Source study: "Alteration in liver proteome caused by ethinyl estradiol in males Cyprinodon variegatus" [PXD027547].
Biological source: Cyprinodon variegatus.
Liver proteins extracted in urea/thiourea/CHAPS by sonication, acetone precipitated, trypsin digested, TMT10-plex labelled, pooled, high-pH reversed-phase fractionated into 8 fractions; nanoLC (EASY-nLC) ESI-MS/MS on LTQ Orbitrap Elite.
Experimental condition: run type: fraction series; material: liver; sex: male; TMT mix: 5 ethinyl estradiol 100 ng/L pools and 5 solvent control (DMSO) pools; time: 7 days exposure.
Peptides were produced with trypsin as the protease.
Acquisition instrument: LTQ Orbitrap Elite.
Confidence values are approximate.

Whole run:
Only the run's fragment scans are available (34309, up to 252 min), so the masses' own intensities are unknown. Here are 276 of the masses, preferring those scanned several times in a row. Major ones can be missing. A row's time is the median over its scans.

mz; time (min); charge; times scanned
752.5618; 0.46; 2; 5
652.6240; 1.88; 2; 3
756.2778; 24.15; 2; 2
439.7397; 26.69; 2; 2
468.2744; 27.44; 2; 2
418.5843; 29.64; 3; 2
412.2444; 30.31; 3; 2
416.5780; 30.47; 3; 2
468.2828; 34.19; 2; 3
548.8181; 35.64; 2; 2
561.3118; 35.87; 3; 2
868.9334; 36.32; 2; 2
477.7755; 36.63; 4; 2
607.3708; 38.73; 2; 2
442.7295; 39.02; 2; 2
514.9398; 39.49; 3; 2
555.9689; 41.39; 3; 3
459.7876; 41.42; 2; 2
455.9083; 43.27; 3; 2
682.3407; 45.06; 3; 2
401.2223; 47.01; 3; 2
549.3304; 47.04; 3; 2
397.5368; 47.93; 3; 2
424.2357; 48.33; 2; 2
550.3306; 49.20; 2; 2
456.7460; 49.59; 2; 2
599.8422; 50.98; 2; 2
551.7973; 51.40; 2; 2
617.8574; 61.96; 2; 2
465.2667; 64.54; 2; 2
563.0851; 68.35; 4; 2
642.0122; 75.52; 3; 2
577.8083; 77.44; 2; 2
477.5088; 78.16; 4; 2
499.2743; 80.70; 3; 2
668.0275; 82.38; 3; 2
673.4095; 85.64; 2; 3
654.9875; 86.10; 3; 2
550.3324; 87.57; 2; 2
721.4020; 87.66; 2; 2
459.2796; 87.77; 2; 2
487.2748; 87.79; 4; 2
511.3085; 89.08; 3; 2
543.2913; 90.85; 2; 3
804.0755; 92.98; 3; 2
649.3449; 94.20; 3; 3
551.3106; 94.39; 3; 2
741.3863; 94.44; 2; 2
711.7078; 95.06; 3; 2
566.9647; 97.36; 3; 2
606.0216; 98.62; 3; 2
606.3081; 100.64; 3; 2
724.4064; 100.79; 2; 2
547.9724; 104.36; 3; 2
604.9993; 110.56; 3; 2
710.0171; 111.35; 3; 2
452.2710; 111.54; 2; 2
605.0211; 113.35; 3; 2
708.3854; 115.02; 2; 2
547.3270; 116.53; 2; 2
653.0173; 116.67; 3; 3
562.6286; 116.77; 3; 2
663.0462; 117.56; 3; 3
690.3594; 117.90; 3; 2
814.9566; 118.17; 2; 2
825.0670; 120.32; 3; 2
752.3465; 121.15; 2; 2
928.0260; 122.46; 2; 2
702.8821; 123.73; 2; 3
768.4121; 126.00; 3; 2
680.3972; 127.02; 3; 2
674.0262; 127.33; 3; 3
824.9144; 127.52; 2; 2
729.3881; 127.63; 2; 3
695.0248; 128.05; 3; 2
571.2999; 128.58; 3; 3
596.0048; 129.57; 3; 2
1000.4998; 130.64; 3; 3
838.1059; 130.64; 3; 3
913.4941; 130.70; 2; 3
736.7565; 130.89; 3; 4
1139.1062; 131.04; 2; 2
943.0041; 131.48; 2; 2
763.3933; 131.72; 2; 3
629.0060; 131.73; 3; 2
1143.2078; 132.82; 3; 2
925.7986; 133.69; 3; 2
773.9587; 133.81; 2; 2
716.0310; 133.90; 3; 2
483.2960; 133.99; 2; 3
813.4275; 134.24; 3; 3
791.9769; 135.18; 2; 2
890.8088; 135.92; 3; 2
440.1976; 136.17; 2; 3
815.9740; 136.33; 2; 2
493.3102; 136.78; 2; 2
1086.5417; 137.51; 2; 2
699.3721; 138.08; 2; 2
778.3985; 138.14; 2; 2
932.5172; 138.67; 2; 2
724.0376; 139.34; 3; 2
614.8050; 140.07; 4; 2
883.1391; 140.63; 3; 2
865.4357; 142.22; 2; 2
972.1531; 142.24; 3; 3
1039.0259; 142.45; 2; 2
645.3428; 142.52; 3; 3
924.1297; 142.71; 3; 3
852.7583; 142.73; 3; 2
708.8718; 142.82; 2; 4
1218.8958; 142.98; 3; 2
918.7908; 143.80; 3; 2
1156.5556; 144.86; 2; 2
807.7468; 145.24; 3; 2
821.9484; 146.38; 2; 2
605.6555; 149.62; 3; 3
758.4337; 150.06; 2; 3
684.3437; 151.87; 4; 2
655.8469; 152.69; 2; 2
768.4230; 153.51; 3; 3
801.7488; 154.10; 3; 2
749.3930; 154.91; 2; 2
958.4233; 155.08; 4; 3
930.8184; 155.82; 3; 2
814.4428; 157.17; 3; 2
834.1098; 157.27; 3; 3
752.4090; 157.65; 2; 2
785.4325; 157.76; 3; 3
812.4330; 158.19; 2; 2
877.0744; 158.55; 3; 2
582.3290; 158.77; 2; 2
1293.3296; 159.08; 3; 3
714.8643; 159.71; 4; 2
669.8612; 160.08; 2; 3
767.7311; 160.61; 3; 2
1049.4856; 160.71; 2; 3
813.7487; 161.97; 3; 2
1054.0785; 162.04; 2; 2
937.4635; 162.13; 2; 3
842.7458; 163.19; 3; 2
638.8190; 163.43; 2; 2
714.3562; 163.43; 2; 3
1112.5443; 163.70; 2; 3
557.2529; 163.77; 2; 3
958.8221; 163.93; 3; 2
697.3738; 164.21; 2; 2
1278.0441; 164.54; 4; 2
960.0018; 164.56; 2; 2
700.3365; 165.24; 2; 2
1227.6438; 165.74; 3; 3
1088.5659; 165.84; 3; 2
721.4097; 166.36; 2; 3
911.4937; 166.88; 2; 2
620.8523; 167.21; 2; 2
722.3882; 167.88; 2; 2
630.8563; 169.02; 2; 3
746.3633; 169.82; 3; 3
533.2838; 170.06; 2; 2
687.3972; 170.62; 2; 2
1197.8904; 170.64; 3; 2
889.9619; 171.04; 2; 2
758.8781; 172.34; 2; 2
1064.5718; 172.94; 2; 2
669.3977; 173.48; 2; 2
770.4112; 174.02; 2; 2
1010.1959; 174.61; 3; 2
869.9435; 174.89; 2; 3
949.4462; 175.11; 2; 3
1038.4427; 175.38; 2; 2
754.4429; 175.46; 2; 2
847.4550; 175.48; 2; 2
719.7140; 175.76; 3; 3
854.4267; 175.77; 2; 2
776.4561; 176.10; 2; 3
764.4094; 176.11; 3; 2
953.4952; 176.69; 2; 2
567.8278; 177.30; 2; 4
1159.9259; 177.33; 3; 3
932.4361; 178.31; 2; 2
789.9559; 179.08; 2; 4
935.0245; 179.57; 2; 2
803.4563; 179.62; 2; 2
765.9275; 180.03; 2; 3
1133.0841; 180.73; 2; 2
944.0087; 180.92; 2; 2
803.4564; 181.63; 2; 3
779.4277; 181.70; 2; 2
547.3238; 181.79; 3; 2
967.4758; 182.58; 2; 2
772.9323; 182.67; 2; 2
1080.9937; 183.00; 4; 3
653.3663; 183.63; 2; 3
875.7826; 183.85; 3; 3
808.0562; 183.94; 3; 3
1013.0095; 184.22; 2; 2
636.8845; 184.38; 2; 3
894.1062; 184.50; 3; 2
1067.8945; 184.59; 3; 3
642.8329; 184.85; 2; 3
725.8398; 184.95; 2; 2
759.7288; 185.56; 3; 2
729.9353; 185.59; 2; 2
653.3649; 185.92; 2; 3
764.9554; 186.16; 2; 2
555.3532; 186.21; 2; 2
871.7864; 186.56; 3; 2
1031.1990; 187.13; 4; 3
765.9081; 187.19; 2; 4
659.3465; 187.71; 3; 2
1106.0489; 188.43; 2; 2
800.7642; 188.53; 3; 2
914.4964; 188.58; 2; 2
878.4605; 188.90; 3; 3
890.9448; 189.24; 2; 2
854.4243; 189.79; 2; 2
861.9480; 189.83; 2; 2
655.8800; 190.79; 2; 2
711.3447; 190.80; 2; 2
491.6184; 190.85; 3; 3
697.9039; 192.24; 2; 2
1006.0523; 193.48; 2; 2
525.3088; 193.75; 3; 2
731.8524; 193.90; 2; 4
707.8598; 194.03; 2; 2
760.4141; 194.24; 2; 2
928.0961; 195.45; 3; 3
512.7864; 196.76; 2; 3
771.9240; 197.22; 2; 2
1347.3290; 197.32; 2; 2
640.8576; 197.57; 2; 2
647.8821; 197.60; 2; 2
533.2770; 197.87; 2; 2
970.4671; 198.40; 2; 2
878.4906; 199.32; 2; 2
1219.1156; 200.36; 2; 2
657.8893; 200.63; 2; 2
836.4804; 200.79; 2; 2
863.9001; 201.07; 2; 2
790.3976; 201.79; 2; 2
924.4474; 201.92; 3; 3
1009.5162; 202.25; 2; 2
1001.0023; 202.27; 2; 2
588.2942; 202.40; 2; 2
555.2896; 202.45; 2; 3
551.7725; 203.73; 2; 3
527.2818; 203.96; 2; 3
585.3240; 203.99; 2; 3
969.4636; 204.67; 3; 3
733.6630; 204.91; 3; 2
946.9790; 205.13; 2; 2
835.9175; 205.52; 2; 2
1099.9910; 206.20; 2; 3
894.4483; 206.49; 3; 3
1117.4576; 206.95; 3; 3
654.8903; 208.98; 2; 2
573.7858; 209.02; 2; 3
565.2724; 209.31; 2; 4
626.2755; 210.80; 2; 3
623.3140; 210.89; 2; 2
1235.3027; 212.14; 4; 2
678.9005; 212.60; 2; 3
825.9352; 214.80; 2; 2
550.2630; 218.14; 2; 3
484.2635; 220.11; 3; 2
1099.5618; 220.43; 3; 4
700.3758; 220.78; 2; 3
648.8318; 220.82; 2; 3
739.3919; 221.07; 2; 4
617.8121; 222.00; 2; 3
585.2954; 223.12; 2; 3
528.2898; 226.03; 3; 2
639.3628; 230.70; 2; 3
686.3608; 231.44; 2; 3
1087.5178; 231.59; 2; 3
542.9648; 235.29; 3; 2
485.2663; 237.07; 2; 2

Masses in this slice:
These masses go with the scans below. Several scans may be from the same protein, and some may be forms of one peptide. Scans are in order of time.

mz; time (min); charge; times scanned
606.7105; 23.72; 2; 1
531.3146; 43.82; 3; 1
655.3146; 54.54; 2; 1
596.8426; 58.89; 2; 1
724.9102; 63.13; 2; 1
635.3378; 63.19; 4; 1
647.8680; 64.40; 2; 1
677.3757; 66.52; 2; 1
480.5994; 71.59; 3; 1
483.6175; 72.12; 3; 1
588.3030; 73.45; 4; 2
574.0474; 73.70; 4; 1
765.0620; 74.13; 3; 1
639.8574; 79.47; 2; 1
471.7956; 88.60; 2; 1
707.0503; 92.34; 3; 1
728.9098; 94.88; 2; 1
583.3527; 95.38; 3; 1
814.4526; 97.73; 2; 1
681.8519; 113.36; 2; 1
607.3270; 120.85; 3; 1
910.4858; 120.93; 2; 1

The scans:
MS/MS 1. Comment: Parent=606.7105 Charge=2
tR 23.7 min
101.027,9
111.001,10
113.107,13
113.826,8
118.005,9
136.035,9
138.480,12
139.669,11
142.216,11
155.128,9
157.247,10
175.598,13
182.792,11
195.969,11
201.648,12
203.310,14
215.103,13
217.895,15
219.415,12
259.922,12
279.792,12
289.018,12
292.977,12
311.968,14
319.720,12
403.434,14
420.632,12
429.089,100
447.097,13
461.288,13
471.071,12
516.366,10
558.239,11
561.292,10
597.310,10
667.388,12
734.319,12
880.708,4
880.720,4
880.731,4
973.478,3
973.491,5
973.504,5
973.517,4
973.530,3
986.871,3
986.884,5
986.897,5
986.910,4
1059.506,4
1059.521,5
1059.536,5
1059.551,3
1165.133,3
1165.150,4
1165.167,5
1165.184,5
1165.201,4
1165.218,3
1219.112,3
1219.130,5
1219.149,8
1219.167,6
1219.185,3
Proposed sequence: not identified

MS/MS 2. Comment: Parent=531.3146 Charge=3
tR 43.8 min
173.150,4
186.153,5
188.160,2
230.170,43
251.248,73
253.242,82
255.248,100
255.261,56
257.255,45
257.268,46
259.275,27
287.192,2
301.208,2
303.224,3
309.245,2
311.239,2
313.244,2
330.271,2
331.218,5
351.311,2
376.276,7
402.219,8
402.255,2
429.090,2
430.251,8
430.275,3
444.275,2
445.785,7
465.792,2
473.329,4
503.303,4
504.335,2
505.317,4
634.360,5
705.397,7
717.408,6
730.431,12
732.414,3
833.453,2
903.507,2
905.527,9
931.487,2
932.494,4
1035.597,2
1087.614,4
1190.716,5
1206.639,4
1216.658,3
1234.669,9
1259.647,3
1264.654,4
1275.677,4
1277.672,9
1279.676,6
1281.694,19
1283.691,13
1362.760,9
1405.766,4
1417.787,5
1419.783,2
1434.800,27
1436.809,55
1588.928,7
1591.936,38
Proposed sequence: (+229.16)-GDK(+229.16)QAEEK(+229.16) (90%)
Peak assignments: 230.170 tag ion, 287.192 b1, 376.276 y1, 402.219 b2, 444.275 b4^2, 505.317 y2, 634.360 y3, 705.397 y4, 833.453 y5, 1087.614 b6, 1190.716 y6, 1216.658 b7, 1591.936 precursor

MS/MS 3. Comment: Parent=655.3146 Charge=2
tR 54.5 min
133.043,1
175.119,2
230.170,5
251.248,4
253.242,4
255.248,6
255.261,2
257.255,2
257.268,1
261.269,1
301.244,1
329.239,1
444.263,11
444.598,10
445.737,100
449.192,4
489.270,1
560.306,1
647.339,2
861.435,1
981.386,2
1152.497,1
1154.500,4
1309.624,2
Proposed sequence: (+229.16)-VC(+57.02)ASVDNC(+57.02)R (90%)
Peak assignments: 133.043 C(cam) immonium, 175.119 y1, 230.170 tag ion, 301.244 a1, 329.239 b1, 449.192 y3, 489.270 b2, 560.306 b3, 647.339 b4, 861.435 b6, 981.386 y8, 1309.624 precursor

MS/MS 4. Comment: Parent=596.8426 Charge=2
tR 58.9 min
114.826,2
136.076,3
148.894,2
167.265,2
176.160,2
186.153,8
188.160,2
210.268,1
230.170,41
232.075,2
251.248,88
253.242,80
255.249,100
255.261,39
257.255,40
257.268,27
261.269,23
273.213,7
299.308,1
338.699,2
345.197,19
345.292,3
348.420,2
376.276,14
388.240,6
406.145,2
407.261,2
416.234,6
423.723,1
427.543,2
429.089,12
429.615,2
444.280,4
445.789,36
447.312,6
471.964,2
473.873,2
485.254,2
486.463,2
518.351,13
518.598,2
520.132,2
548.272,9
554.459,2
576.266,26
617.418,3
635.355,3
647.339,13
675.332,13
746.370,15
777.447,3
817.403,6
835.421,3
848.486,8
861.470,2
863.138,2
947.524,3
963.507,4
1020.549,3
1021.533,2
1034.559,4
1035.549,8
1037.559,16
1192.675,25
Proposed sequence: (+229.16)-DAC(+57.02)VAAK(+229.16) (99%)
Peak assignments: 230.170 tag ion, 345.197 b1, 376.276 y1, 388.240 a2, 416.234 b2, 447.312 y2, 518.351 y3, 548.272 a3, 576.266 b3, 617.418 y4, 647.339 a4, 675.332 b4, 746.370 b5, 777.447 y5, 817.403 b6, 848.486 y6, 1192.675 precursor

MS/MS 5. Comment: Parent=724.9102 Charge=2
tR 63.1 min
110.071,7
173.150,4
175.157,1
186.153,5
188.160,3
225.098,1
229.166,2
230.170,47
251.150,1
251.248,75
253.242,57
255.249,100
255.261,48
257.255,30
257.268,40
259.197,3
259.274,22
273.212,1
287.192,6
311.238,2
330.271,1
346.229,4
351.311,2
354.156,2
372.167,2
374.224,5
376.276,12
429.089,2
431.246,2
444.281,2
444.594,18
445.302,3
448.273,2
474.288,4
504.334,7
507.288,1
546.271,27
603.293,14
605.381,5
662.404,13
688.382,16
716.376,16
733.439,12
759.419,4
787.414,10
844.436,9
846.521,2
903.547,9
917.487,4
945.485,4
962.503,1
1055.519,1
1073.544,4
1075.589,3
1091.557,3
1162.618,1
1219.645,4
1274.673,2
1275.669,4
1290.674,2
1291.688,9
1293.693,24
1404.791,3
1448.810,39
Proposed sequence: (+229.16)-GSGDGLAGTQK(+229.16) (99%)
Peak assignments: 230.170 tag ion, 259.197 a1, 287.192 b1, 346.229 a2, 374.224 b2, 376.276 y1, 431.246 b3, 504.334 y2, 546.271 b4, 603.293 b5, 605.381 y3, 662.404 y4, 688.382 a6, 716.376 b6, 733.439 y5, 759.419 a7, 787.414 b7, 844.436 b8, 846.521 y6, 903.547 y7, 917.487 a9, 945.485 b9, 1073.544 b10, 1075.589 y9, 1162.618 y10, 1448.810 precursor

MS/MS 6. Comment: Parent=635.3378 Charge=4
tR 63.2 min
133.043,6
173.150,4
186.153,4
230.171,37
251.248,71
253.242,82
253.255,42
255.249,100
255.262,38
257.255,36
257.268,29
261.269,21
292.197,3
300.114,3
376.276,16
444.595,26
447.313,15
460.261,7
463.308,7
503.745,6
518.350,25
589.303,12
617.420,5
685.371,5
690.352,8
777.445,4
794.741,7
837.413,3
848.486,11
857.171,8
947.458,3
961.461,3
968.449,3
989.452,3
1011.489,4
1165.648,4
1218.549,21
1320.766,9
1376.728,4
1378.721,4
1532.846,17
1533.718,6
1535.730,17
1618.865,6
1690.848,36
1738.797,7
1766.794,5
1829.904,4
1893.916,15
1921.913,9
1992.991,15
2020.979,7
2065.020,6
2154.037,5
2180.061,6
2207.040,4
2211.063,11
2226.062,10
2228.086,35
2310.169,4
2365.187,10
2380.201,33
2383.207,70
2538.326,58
Relative to scan 4, the neutral mass is about 1345.65 Da heavier. The peaks in common include scan 4's y1, y2, y3, y4, y5 and y6. Shifted by that mass: scan 4's b1 to 1690.848 (b10 here), b3 to 1921.913 (b12 here), b4 to 2020.979 (b13 here).
Proposed sequence: (+229.16)-TEETC(+57.02)RPDK(+229.16)DAC(+57.02)VAAK(+229.16) (99%)
Peak assignments: 133.043 C(cam) immonium, 230.171 tag ion, 376.276 y1, 447.313 y2, 460.261 b2, 503.745 b6^2, 518.350 y3, 589.303 b3, 617.420 y4, 690.352 b4, 777.445 y5, 837.413 b10-NH3^2, 848.486 y6, 961.461 b12^2, 989.452 b6-NH3, 1320.766 y8, 1532.846 y10, 1690.848 b10, 1893.916 a12, 1921.913 b12, 1992.991 a13, 2020.979 b13, 2538.326 precursor

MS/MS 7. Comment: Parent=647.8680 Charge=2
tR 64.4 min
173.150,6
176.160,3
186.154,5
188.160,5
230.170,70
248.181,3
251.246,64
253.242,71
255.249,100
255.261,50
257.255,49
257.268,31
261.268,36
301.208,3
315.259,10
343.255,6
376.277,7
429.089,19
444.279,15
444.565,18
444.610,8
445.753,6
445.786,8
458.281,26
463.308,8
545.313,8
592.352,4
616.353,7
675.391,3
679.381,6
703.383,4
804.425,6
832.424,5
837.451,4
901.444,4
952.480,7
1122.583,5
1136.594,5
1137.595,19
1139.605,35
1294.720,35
Proposed sequence: (+229.16)-IDSASESK(+229.16) (90%)
Peak assignments: 230.170 tag ion, 315.259 a1, 343.255 b1, 376.277 y1, 458.281 b2, 463.308 y2, 545.313 b3, 592.352 y3, 616.353 b4, 675.391 a5, 679.381 y4, 703.383 b5, 804.425 a6, 832.424 b6, 837.451 y6, 901.444 b7-H2O, 952.480 y7, 1294.720 precursor

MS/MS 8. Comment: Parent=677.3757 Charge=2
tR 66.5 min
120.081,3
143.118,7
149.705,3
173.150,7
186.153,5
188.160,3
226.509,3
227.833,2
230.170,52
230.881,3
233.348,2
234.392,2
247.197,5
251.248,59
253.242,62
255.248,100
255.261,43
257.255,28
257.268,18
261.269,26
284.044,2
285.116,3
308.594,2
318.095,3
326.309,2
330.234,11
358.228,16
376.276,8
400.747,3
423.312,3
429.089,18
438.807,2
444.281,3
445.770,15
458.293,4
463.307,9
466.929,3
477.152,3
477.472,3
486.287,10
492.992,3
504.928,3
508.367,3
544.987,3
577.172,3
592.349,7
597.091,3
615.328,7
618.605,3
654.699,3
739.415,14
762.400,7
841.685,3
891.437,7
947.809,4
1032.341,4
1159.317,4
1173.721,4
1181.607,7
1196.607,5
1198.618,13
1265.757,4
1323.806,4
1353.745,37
Proposed sequence: (+229.16)-QQEFESK(+229.16) (90%)
Peak assignments: 120.081 F immonium, 230.170 tag ion, 330.234 a1, 358.228 b1, 376.276 y1, 458.293 a2, 463.307 y2, 486.287 b2, 592.349 y3, 615.328 b3, 739.415 y4, 762.400 b4, 891.437 b5, 1353.745 precursor

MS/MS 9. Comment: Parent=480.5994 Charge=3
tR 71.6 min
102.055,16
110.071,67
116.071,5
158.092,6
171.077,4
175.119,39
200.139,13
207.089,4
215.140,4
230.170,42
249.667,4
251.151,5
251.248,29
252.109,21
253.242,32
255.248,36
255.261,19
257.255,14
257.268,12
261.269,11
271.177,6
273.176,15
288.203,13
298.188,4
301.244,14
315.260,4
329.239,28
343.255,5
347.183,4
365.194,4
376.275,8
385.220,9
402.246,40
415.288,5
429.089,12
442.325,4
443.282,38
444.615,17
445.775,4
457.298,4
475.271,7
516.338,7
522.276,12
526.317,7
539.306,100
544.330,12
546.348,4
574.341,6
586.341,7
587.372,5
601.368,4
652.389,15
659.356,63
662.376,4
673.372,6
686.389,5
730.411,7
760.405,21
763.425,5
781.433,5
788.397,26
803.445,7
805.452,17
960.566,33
Proposed sequence: (+229.16)-VNTDEIHNLR (99%)
Peak assignments: 102.055 E immonium, 110.071 H immonium, 158.092 y1-NH3, 175.119 y1, 230.170 tag ion, 251.151 int. IH, 252.109 int. HN, 271.177 y2-NH3, 288.203 y2, 301.244 a1, 329.239 b1, 365.194 int. IHN, 385.220 y3-NH3, 402.246 y3, 415.288 a2, 443.282 b2, 516.338 a3, 522.276 y4-NH3, 526.317 b3-H2O, 539.306 y4, 544.330 b3, 652.389 y5, 659.356 b4, 760.405 a5, 763.425 y6-H2O, 781.433 y6, 788.397 b5

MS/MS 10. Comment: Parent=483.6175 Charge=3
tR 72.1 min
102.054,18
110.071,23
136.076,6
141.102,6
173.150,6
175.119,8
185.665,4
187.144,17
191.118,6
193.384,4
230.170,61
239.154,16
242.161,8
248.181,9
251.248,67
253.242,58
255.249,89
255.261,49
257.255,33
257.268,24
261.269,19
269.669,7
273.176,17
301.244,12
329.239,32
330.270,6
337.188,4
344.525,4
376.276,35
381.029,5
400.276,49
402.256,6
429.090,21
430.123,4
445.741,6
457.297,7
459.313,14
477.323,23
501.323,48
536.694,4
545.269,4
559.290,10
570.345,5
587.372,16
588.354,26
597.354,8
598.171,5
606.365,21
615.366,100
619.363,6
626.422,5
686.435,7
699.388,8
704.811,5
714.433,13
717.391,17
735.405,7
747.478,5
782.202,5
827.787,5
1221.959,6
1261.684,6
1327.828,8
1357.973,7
Proposed sequence: (+229.16)-VATNVEETK(+229.16) (99%)
Peak assignments: 102.054 E immonium, 230.170 tag ion, 301.244 a1, 329.239 b1, 376.276 y1, 400.276 b2, 459.313 y2-H2O, 477.323 y2, 501.323 b3, 587.372 a4, 588.354 y3-H2O, 597.354 b4-H2O, 606.365 y3, 615.366 b4, 686.435 a5, 714.433 b5, 717.391 y4-H2O, 735.405 y4

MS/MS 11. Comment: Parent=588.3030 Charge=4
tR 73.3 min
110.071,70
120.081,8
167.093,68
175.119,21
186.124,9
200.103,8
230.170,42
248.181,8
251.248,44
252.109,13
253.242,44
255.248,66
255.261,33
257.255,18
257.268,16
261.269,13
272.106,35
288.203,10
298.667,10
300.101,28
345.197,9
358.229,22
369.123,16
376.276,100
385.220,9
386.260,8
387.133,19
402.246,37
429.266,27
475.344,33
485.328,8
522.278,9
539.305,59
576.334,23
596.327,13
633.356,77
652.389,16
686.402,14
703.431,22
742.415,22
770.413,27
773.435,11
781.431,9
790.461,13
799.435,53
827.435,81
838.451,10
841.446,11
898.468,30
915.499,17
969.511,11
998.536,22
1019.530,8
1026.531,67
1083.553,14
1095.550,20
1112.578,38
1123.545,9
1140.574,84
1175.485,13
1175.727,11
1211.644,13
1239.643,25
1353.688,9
Against scan 9, this peptide measures about 910.41 Da heavier. Recurring here: scan 9's y1, y2, y3, y4, y5 and y6. Shifted by that mass: scan 9's b1 to 1239.643 (b9 here), b2 to 1353.688 (b10 here).
Proposed sequence: (+229.16)-QAFGH(+57.02)AQNVNTDEIHNLR (75%)
Peak assignments: 110.071 H immonium, 120.081 F immonium, 175.119 y1, 200.103 int. AQ, 230.170 tag ion, 252.109 int. GH(+57.02), 288.203 y2, 358.229 b1, 385.220 y3-NH3, 402.246 y3, 429.266 b2, 522.278 y4-NH3, 539.305 y4, 576.334 b3, 633.356 b4, 652.389 y5, 781.431 y6, 827.435 b5, 898.468 b6, 998.536 a7, 1026.531 b7, 1112.578 a8, 1123.545 b8-NH3, 1140.574 b8, 1211.644 a9, 1239.643 b9, 1353.688 b10

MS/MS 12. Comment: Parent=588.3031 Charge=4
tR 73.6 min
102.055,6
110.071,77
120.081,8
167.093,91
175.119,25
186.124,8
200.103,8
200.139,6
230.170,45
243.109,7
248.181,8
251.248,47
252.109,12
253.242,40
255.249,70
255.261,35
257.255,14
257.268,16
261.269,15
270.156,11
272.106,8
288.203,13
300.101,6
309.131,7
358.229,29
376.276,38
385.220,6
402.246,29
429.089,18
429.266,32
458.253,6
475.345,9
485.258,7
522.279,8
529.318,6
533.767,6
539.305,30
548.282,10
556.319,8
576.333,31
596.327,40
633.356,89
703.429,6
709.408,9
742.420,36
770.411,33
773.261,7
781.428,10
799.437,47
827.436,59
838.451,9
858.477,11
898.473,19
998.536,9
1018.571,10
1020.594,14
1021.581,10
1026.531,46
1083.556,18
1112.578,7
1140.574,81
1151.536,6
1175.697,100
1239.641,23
Relative to scan 9, this peptide measures about 910.41 Da heavier. Recurring here: scan 9's y1, y2, y3, y4 and y6. Moved by the same mass: that scan's b1 to 1239.641 (b9 here).
Proposed sequence: (+229.16)-QAFGH(+57.02)AQNVNTDEIHNLR (70%)
Peak assignments: 102.055 E immonium, 110.071 H immonium, 120.081 F immonium, 175.119 y1, 200.103 int. AQ, 230.170 tag ion, 243.109 int. QN, 252.109 int. GH(+57.02), 270.156 y4^2, 288.203 y2, 358.229 b1, 385.220 y3-NH3, 402.246 y3, 429.266 b2, 522.279 y4-NH3, 539.305 y4, 576.333 b3, 633.356 b4, 781.428 y6, 799.437 a5, 827.436 b5, 898.473 b6, 998.536 a7, 1026.531 b7, 1112.578 a8, 1140.574 b8, 1239.641 b9

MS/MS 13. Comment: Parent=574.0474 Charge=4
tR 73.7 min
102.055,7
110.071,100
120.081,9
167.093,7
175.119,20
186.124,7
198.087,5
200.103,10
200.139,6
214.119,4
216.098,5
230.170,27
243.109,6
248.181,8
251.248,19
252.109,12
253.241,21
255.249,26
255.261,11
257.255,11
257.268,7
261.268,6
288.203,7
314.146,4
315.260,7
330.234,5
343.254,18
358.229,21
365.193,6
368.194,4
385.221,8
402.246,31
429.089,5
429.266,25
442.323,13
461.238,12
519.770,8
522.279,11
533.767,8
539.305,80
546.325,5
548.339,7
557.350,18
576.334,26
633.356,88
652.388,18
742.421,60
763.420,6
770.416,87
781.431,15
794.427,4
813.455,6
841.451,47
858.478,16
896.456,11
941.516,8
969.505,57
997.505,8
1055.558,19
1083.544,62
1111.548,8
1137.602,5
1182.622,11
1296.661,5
Compared with scan 9, this peptide measures about 853.38 Da heavier. Recurring here: that scan's y1, y2, y3, y4, y5 and y6. Moved by the same mass: scan 9's b1 to 1182.622 (b9 here), b2 to 1296.661 (b10 here).
Proposed sequence: (+229.16)-QAFGHAQNVNTDEIHNLR (99%)
Peak assignments: 102.055 E immonium, 110.071 H immonium, 120.081 F immonium, 175.119 y1, 186.124 int. NV-CO, 198.087 int. NT-H2O, 200.103 int. AQ, 214.119 int. NV, 216.098 int. NT, 230.170 tag ion, 243.109 int. QN, 252.109 int. HN, 288.203 y2, 314.146 int. AQN, 330.234 a1, 358.229 b1, 365.193 int. IHN, 385.221 y3-NH3, 402.246 y3, 429.266 b2, 522.279 y4-NH3, 533.767 b8-NH3^2, 539.305 y4, 548.339 a3, 576.334 b3, 633.356 b4, 652.388 y5, 742.421 a5, 763.420 y6-H2O, 770.416 b5, 781.431 y6, 813.455 a6, 841.451 b6, 896.456 y7, 941.516 a7, 969.505 b7, 997.505 y8, 1055.558 a8, 1083.544 b8, 1111.548 y9, 1182.622 b9, 1296.661 b10

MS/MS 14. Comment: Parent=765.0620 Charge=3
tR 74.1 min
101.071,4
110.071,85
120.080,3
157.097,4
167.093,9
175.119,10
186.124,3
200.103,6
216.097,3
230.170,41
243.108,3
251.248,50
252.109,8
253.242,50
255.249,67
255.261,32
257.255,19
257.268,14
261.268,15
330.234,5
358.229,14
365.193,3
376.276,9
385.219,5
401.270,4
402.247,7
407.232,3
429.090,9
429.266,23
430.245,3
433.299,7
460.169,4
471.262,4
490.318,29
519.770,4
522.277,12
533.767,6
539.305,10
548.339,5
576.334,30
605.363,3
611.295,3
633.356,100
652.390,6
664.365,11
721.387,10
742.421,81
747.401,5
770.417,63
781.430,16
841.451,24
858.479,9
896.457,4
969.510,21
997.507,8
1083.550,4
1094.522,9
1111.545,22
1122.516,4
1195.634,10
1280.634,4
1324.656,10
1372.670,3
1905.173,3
Same neutral mass as scan 13, in a different charge state and at about the same time. Recurring here: scan 13's y1, y3, y4, y5, y6, y7, y8 and y9.
Proposed sequence: (+229.16)-QAFGHAQNVNTDEIHNLR (99%)
Peak assignments: 101.071 Q immonium, 110.071 H immonium, 120.080 F immonium, 175.119 y1, 200.103 int. AQ, 216.097 int. NT, 230.170 tag ion, 243.108 int. QN, 252.109 int. HN, 330.234 a1, 358.229 b1, 365.193 int. IHN, 385.219 y3-NH3, 401.270 a2, 402.247 y3, 429.266 b2, 460.169 int. NTDE, 522.277 y4-NH3, 533.767 b8-NH3^2, 539.305 y4, 548.339 a3, 576.334 b3, 605.363 a4, 633.356 b4, 652.390 y5, 742.421 a5, 770.417 b5, 781.430 y6, 841.451 b6, 896.457 y7, 969.510 b7, 997.507 y8, 1083.550 b8, 1094.522 y9-NH3, 1111.545 y9, 1324.656 y11

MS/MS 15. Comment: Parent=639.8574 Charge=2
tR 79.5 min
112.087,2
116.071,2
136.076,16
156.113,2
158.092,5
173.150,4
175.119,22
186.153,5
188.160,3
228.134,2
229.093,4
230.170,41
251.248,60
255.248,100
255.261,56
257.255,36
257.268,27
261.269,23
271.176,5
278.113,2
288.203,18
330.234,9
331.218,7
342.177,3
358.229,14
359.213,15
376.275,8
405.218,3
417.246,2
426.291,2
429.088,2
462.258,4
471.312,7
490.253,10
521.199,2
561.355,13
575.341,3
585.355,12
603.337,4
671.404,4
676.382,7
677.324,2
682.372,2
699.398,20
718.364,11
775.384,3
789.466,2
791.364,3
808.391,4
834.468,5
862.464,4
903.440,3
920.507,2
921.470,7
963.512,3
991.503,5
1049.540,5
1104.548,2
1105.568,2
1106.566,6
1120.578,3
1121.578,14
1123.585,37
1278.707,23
Proposed sequence: (+229.16)-QLNNYEIR (99%)
Peak assignments: 112.087 R-NH3 immonium, 136.076 Y immonium, 158.092 y1-NH3, 175.119 y1, 230.170 tag ion, 271.176 y2-NH3, 288.203 y2, 330.234 a1, 342.177 int. LNN, 358.229 b1, 417.246 y3, 471.312 b2, 521.199 int. NNYE, 585.355 b3, 671.404 a4, 677.324 y5-NH3, 682.372 b4-NH3, 699.398 b4, 791.364 y6-NH3, 808.391 y6, 834.468 a5, 862.464 b5, 921.470 y7, 963.512 a6, 991.503 b6, 1278.707 precursor

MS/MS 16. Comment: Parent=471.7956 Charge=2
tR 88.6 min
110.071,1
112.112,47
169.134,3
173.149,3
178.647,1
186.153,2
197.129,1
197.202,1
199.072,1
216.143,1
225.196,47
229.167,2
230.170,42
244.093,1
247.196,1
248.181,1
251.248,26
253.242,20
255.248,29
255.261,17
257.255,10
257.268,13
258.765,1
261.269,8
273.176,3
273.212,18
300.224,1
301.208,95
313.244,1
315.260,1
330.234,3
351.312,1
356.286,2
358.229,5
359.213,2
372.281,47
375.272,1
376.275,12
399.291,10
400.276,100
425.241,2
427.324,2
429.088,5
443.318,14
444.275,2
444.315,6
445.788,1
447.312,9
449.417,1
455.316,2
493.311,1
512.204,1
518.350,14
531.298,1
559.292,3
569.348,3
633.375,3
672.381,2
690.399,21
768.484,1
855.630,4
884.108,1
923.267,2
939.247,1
Proposed sequence: unknown

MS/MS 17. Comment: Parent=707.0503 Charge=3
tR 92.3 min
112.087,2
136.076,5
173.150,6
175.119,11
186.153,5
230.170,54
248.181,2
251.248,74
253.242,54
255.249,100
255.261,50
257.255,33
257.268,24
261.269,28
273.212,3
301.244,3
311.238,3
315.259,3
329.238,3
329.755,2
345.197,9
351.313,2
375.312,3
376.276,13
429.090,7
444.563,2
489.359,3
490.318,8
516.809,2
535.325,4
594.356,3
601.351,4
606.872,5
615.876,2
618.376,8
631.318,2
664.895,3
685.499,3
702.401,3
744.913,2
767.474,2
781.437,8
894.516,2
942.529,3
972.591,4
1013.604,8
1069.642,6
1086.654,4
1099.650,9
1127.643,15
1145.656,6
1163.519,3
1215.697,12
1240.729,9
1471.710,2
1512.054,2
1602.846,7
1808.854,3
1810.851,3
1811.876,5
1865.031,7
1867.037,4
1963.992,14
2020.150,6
Proposed sequence: (+229.16)-LQEK(+229.16)EELC(+57.02)NLNDR (90%)
Peak assignments: 112.087 R-NH3 immonium, 175.119 y1, 230.170 tag ion, 315.259 a1, 535.325 b5-NH3^2, 631.318 y5, 664.895 b7^2, 744.913 b8^2, 1069.642 b5-NH3, 1086.654 b5, 1215.697 b6, 1602.846 b9

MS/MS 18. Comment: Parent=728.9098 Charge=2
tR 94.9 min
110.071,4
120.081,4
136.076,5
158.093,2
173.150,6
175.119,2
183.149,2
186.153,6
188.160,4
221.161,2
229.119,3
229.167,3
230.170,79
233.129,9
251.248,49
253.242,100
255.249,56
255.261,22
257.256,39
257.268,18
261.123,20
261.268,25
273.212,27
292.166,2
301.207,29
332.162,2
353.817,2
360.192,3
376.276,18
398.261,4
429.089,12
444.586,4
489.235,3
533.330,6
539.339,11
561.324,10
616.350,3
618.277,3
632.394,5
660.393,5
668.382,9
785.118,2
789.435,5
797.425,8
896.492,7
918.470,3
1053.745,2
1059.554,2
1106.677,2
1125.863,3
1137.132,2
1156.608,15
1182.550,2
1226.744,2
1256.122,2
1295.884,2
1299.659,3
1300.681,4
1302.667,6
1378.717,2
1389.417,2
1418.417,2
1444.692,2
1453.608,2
Proposed sequence: (+229.16)-APYVEEYK(+229.16) (99%)
Peak assignments: 136.076 Y immonium, 230.170 tag ion, 273.212 a1, 301.207 b1, 360.192 int. PYV, 376.276 y1, 398.261 b2, 489.235 int. PYVE, 533.330 a3, 539.339 y2, 561.324 b3, 618.277 int. PYVEE, 632.394 a4, 660.393 b4, 668.382 y3, 789.435 b5, 797.425 y4, 896.492 y5, 918.470 b6, 1059.554 y6, 1156.608 y7

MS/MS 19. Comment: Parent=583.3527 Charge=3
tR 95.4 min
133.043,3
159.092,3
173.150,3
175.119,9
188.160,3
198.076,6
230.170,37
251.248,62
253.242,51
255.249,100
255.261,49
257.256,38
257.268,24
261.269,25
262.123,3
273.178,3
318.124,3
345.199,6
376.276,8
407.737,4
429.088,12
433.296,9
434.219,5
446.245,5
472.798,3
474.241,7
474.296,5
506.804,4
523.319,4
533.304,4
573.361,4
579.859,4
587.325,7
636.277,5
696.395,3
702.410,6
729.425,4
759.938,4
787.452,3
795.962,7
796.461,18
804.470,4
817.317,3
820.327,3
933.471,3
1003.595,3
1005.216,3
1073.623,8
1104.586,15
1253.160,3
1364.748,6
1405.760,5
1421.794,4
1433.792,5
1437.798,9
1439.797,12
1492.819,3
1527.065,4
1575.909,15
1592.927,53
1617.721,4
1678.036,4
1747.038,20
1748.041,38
Proposed sequence: (+229.16)-DEIK(+229.16)ELEGK(+229.16) (90%)
Peak assignments: 230.170 tag ion, 345.199 b1, 376.276 y1, 433.296 y2, 446.245 a2, 472.798 b4^2, 474.241 b2, 587.325 b3, 787.452 y5-NH3, 804.470 y5, 1073.623 b5, 1748.041 precursor

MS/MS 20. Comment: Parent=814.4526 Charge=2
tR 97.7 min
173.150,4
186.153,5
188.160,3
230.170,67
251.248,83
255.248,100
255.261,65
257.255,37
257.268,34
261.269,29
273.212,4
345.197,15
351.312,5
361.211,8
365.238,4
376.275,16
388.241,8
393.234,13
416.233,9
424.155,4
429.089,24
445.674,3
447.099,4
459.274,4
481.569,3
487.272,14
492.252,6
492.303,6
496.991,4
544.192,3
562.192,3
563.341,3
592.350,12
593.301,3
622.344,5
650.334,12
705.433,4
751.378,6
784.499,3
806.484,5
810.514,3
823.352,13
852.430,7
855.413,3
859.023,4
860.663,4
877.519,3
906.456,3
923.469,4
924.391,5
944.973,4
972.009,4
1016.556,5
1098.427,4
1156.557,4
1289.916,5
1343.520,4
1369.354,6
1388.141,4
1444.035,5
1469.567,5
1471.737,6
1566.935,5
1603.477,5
Proposed sequence: (+229.16)-DAAYTTALSEK(+229.16) (99%)
Peak assignments: 230.170 tag ion, 345.197 b1, 376.275 y1, 388.241 a2, 416.233 b2, 459.274 a3, 487.272 b3, 592.350 y3, 650.334 b4, 705.433 y4, 751.378 b5, 852.430 b6, 877.519 y6, 923.469 b7

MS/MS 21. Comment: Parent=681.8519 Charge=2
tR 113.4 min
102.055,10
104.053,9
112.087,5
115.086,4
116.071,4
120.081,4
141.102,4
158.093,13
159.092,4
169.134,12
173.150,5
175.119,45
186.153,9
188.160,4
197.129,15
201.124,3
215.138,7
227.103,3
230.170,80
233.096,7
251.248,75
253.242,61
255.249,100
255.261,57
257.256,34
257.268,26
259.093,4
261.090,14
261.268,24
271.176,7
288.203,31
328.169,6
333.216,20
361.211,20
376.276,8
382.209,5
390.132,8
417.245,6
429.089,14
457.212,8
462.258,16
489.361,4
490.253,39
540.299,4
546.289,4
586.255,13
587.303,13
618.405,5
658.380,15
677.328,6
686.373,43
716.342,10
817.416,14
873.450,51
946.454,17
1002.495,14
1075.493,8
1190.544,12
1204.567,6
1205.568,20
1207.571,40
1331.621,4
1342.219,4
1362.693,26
Proposed sequence: (+229.16)-MEPVMEELR (99%)
Peak assignments: 102.055 E immonium, 104.053 M immonium, 112.087 R-NH3 immonium, 158.093 y1-NH3, 175.119 y1, 230.170 tag ion, 271.176 y2-NH3, 288.203 y2, 328.169 int. PVM, 333.216 a1, 361.211 b1, 390.132 int. MEE, 417.245 y3, 457.212 int. EPVM, 462.258 a2, 490.253 b2, 546.289 y4, 586.255 int. PVMEE, 587.303 b3, 658.380 a4, 677.328 y5, 686.373 b4, 817.416 b5, 873.450 y7, 946.454 b6, 1002.495 y8, 1075.493 b7, 1362.693 precursor

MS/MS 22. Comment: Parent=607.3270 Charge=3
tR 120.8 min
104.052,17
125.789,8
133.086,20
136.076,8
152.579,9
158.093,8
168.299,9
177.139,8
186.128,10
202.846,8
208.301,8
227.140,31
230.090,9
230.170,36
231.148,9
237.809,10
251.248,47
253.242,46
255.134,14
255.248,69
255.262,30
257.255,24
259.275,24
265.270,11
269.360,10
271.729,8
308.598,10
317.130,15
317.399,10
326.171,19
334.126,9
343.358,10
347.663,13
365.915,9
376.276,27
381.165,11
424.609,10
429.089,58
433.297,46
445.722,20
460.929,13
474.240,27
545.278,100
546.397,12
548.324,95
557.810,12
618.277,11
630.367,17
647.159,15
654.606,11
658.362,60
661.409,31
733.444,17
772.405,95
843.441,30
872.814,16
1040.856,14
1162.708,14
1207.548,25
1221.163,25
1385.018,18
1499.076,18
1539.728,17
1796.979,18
Proposed sequence: (+229.16)-EDAINAMNALN(+0.98)GK(+229.16) (90%)
Peak assignments: 104.052 M immonium, 230.170 tag ion, 317.130 int. NAM, 376.276 y1, 433.297 y2, 474.240 b2, 545.278 b3, 548.324 y3, 630.367 a4, 658.362 b4, 661.409 y4, 772.405 b5, 843.441 b6

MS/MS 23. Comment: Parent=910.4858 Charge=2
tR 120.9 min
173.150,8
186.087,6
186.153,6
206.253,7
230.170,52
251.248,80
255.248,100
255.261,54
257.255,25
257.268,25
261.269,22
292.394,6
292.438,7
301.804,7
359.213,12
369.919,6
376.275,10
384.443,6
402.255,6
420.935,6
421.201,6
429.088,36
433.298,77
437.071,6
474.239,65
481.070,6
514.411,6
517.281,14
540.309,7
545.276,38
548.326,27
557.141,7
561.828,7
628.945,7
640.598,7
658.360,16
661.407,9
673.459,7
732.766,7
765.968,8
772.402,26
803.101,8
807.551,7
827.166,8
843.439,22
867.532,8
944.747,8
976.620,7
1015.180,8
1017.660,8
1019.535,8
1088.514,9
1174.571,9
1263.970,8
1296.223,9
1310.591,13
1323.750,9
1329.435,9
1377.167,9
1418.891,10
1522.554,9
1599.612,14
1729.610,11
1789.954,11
Same neutral mass as scan 22, in a different charge state and at about the same time. Shared peaks include that scan's b3, b4, b5, b6, y1, y2, y3 and y4.
Proposed sequence: (+229.16)-EDAINAMNALN(+0.98)GK(+229.16) (90%)
Peak assignments: 230.170 tag ion, 359.213 b1, 376.275 y1, 433.298 y2, 474.239 b2, 517.281 a3, 545.276 b3, 548.326 y3, 658.360 b4, 661.407 y4, 772.402 b5, 843.439 b6, 1088.514 b8

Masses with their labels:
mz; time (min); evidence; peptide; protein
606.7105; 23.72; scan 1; unknown; -
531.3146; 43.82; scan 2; (+229.16)-GDK(+229.16)QAEEK(+229.16); APOBEC1 complementation factor (A0A3Q2CSH6)
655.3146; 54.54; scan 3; (+229.16)-VC(+57.02)ASVDNC(+57.02)R; APOBEC1 complementation factor (A0A3Q2CSH6)
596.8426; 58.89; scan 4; (+229.16)-DAC(+57.02)VAAK(+229.16); CD59 glycoprotein-like (A0A3Q2CD72)
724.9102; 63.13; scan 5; (+229.16)-GSGDGLAGTQK(+229.16); APOBEC1 complementation factor (A0A3Q2CSH6)
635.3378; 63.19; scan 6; (+229.16)-TEETC(+57.02)RPDK(+229.16)DAC(+57.02)VAAK(+229.16); CD59 glycoprotein-like (A0A3Q2CD72)
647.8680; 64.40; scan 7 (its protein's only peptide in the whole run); (+229.16)-IDSASESK(+229.16); Forkhead box K1 (A0A3Q2G6T2) (rests on one peptide)
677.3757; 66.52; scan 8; (+229.16)-QQEFESK(+229.16); Lamin A (A0A3Q2EGX0)
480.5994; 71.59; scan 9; (+229.16)-VNTDEIHNLR; Apolipoprotein A-Ib (A0A3Q2D4Y7)
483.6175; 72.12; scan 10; (+229.16)-VATNVEETK(+229.16); Apolipoprotein A-Ib (A0A3Q2D4Y7)
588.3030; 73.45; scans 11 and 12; (+229.16)-QAFGH(+57.02)AQNVNTDEIHNLR (uncertain); Apolipoprotein A-Ib (A0A3Q2D4Y7), if the peptide is right
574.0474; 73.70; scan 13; (+229.16)-QAFGHAQNVNTDEIHNLR; Apolipoprotein A-Ib (A0A3Q2D4Y7)
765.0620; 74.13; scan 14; (+229.16)-QAFGHAQNVNTDEIHNLR; Apolipoprotein A-Ib (A0A3Q2D4Y7)
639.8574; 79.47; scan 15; (+229.16)-QLNNYEIR; APOBEC1 complementation factor (A0A3Q2CSH6)
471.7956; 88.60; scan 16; unknown; -
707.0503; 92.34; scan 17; (+229.16)-LQEK(+229.16)EELC(+57.02)NLNDR; Lamin A (A0A3Q2EGX0)
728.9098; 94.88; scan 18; (+229.16)-APYVEEYK(+229.16); Apolipoprotein A-Ib (A0A3Q2D4Y7)
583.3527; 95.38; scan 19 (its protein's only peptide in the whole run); (+229.16)-DEIK(+229.16)ELEGK(+229.16); Sorting nexin 2 (A0A3Q2EEP2) (rests on one peptide)
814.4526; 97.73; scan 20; (+229.16)-DAAYTTALSEK(+229.16); Lamin A (A0A3Q2EGX0)
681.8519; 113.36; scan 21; (+229.16)-MEPVMEELR; Apolipoprotein A-Ib (A0A3Q2D4Y7)
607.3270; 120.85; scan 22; (+229.16)-EDAINAMNALN(+0.98)GK(+229.16); APOBEC1 complementation factor (A0A3Q2CSH6)
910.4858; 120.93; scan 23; (+229.16)-EDAINAMNALN(+0.98)GK(+229.16); APOBEC1 complementation factor (A0A3Q2CSH6)

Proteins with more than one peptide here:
- Scans 2, 3, 5, 15, 22 and 23: 5 peptides of APOBEC1 complementation factor (A0A3Q2CSH6). These scans cover residues 7-17, 116-123, 130-138, 278-290 and 421-428 of its 602 residues.
- Scans 4 and 6: 2 peptides of CD59 glycoprotein-like (A0A3Q2CD72). These scans cover residues 37-52 of its 96 residues.
- Scans 8, 17 and 20: 3 peptides of Lamin A (A0A3Q2EGX0). These scans cover residues 21-33, 137-147 and 226-232 of its 637 residues.
- Scans 9, 10, 13, 14, 18 and 21: 5 peptides of Apolipoprotein A-Ib (A0A3Q2D4Y7). These scans cover residues 161-169, 172-180, 206-213 and 218-235 of its 263 residues. Scans 11 and 12 may belong here too.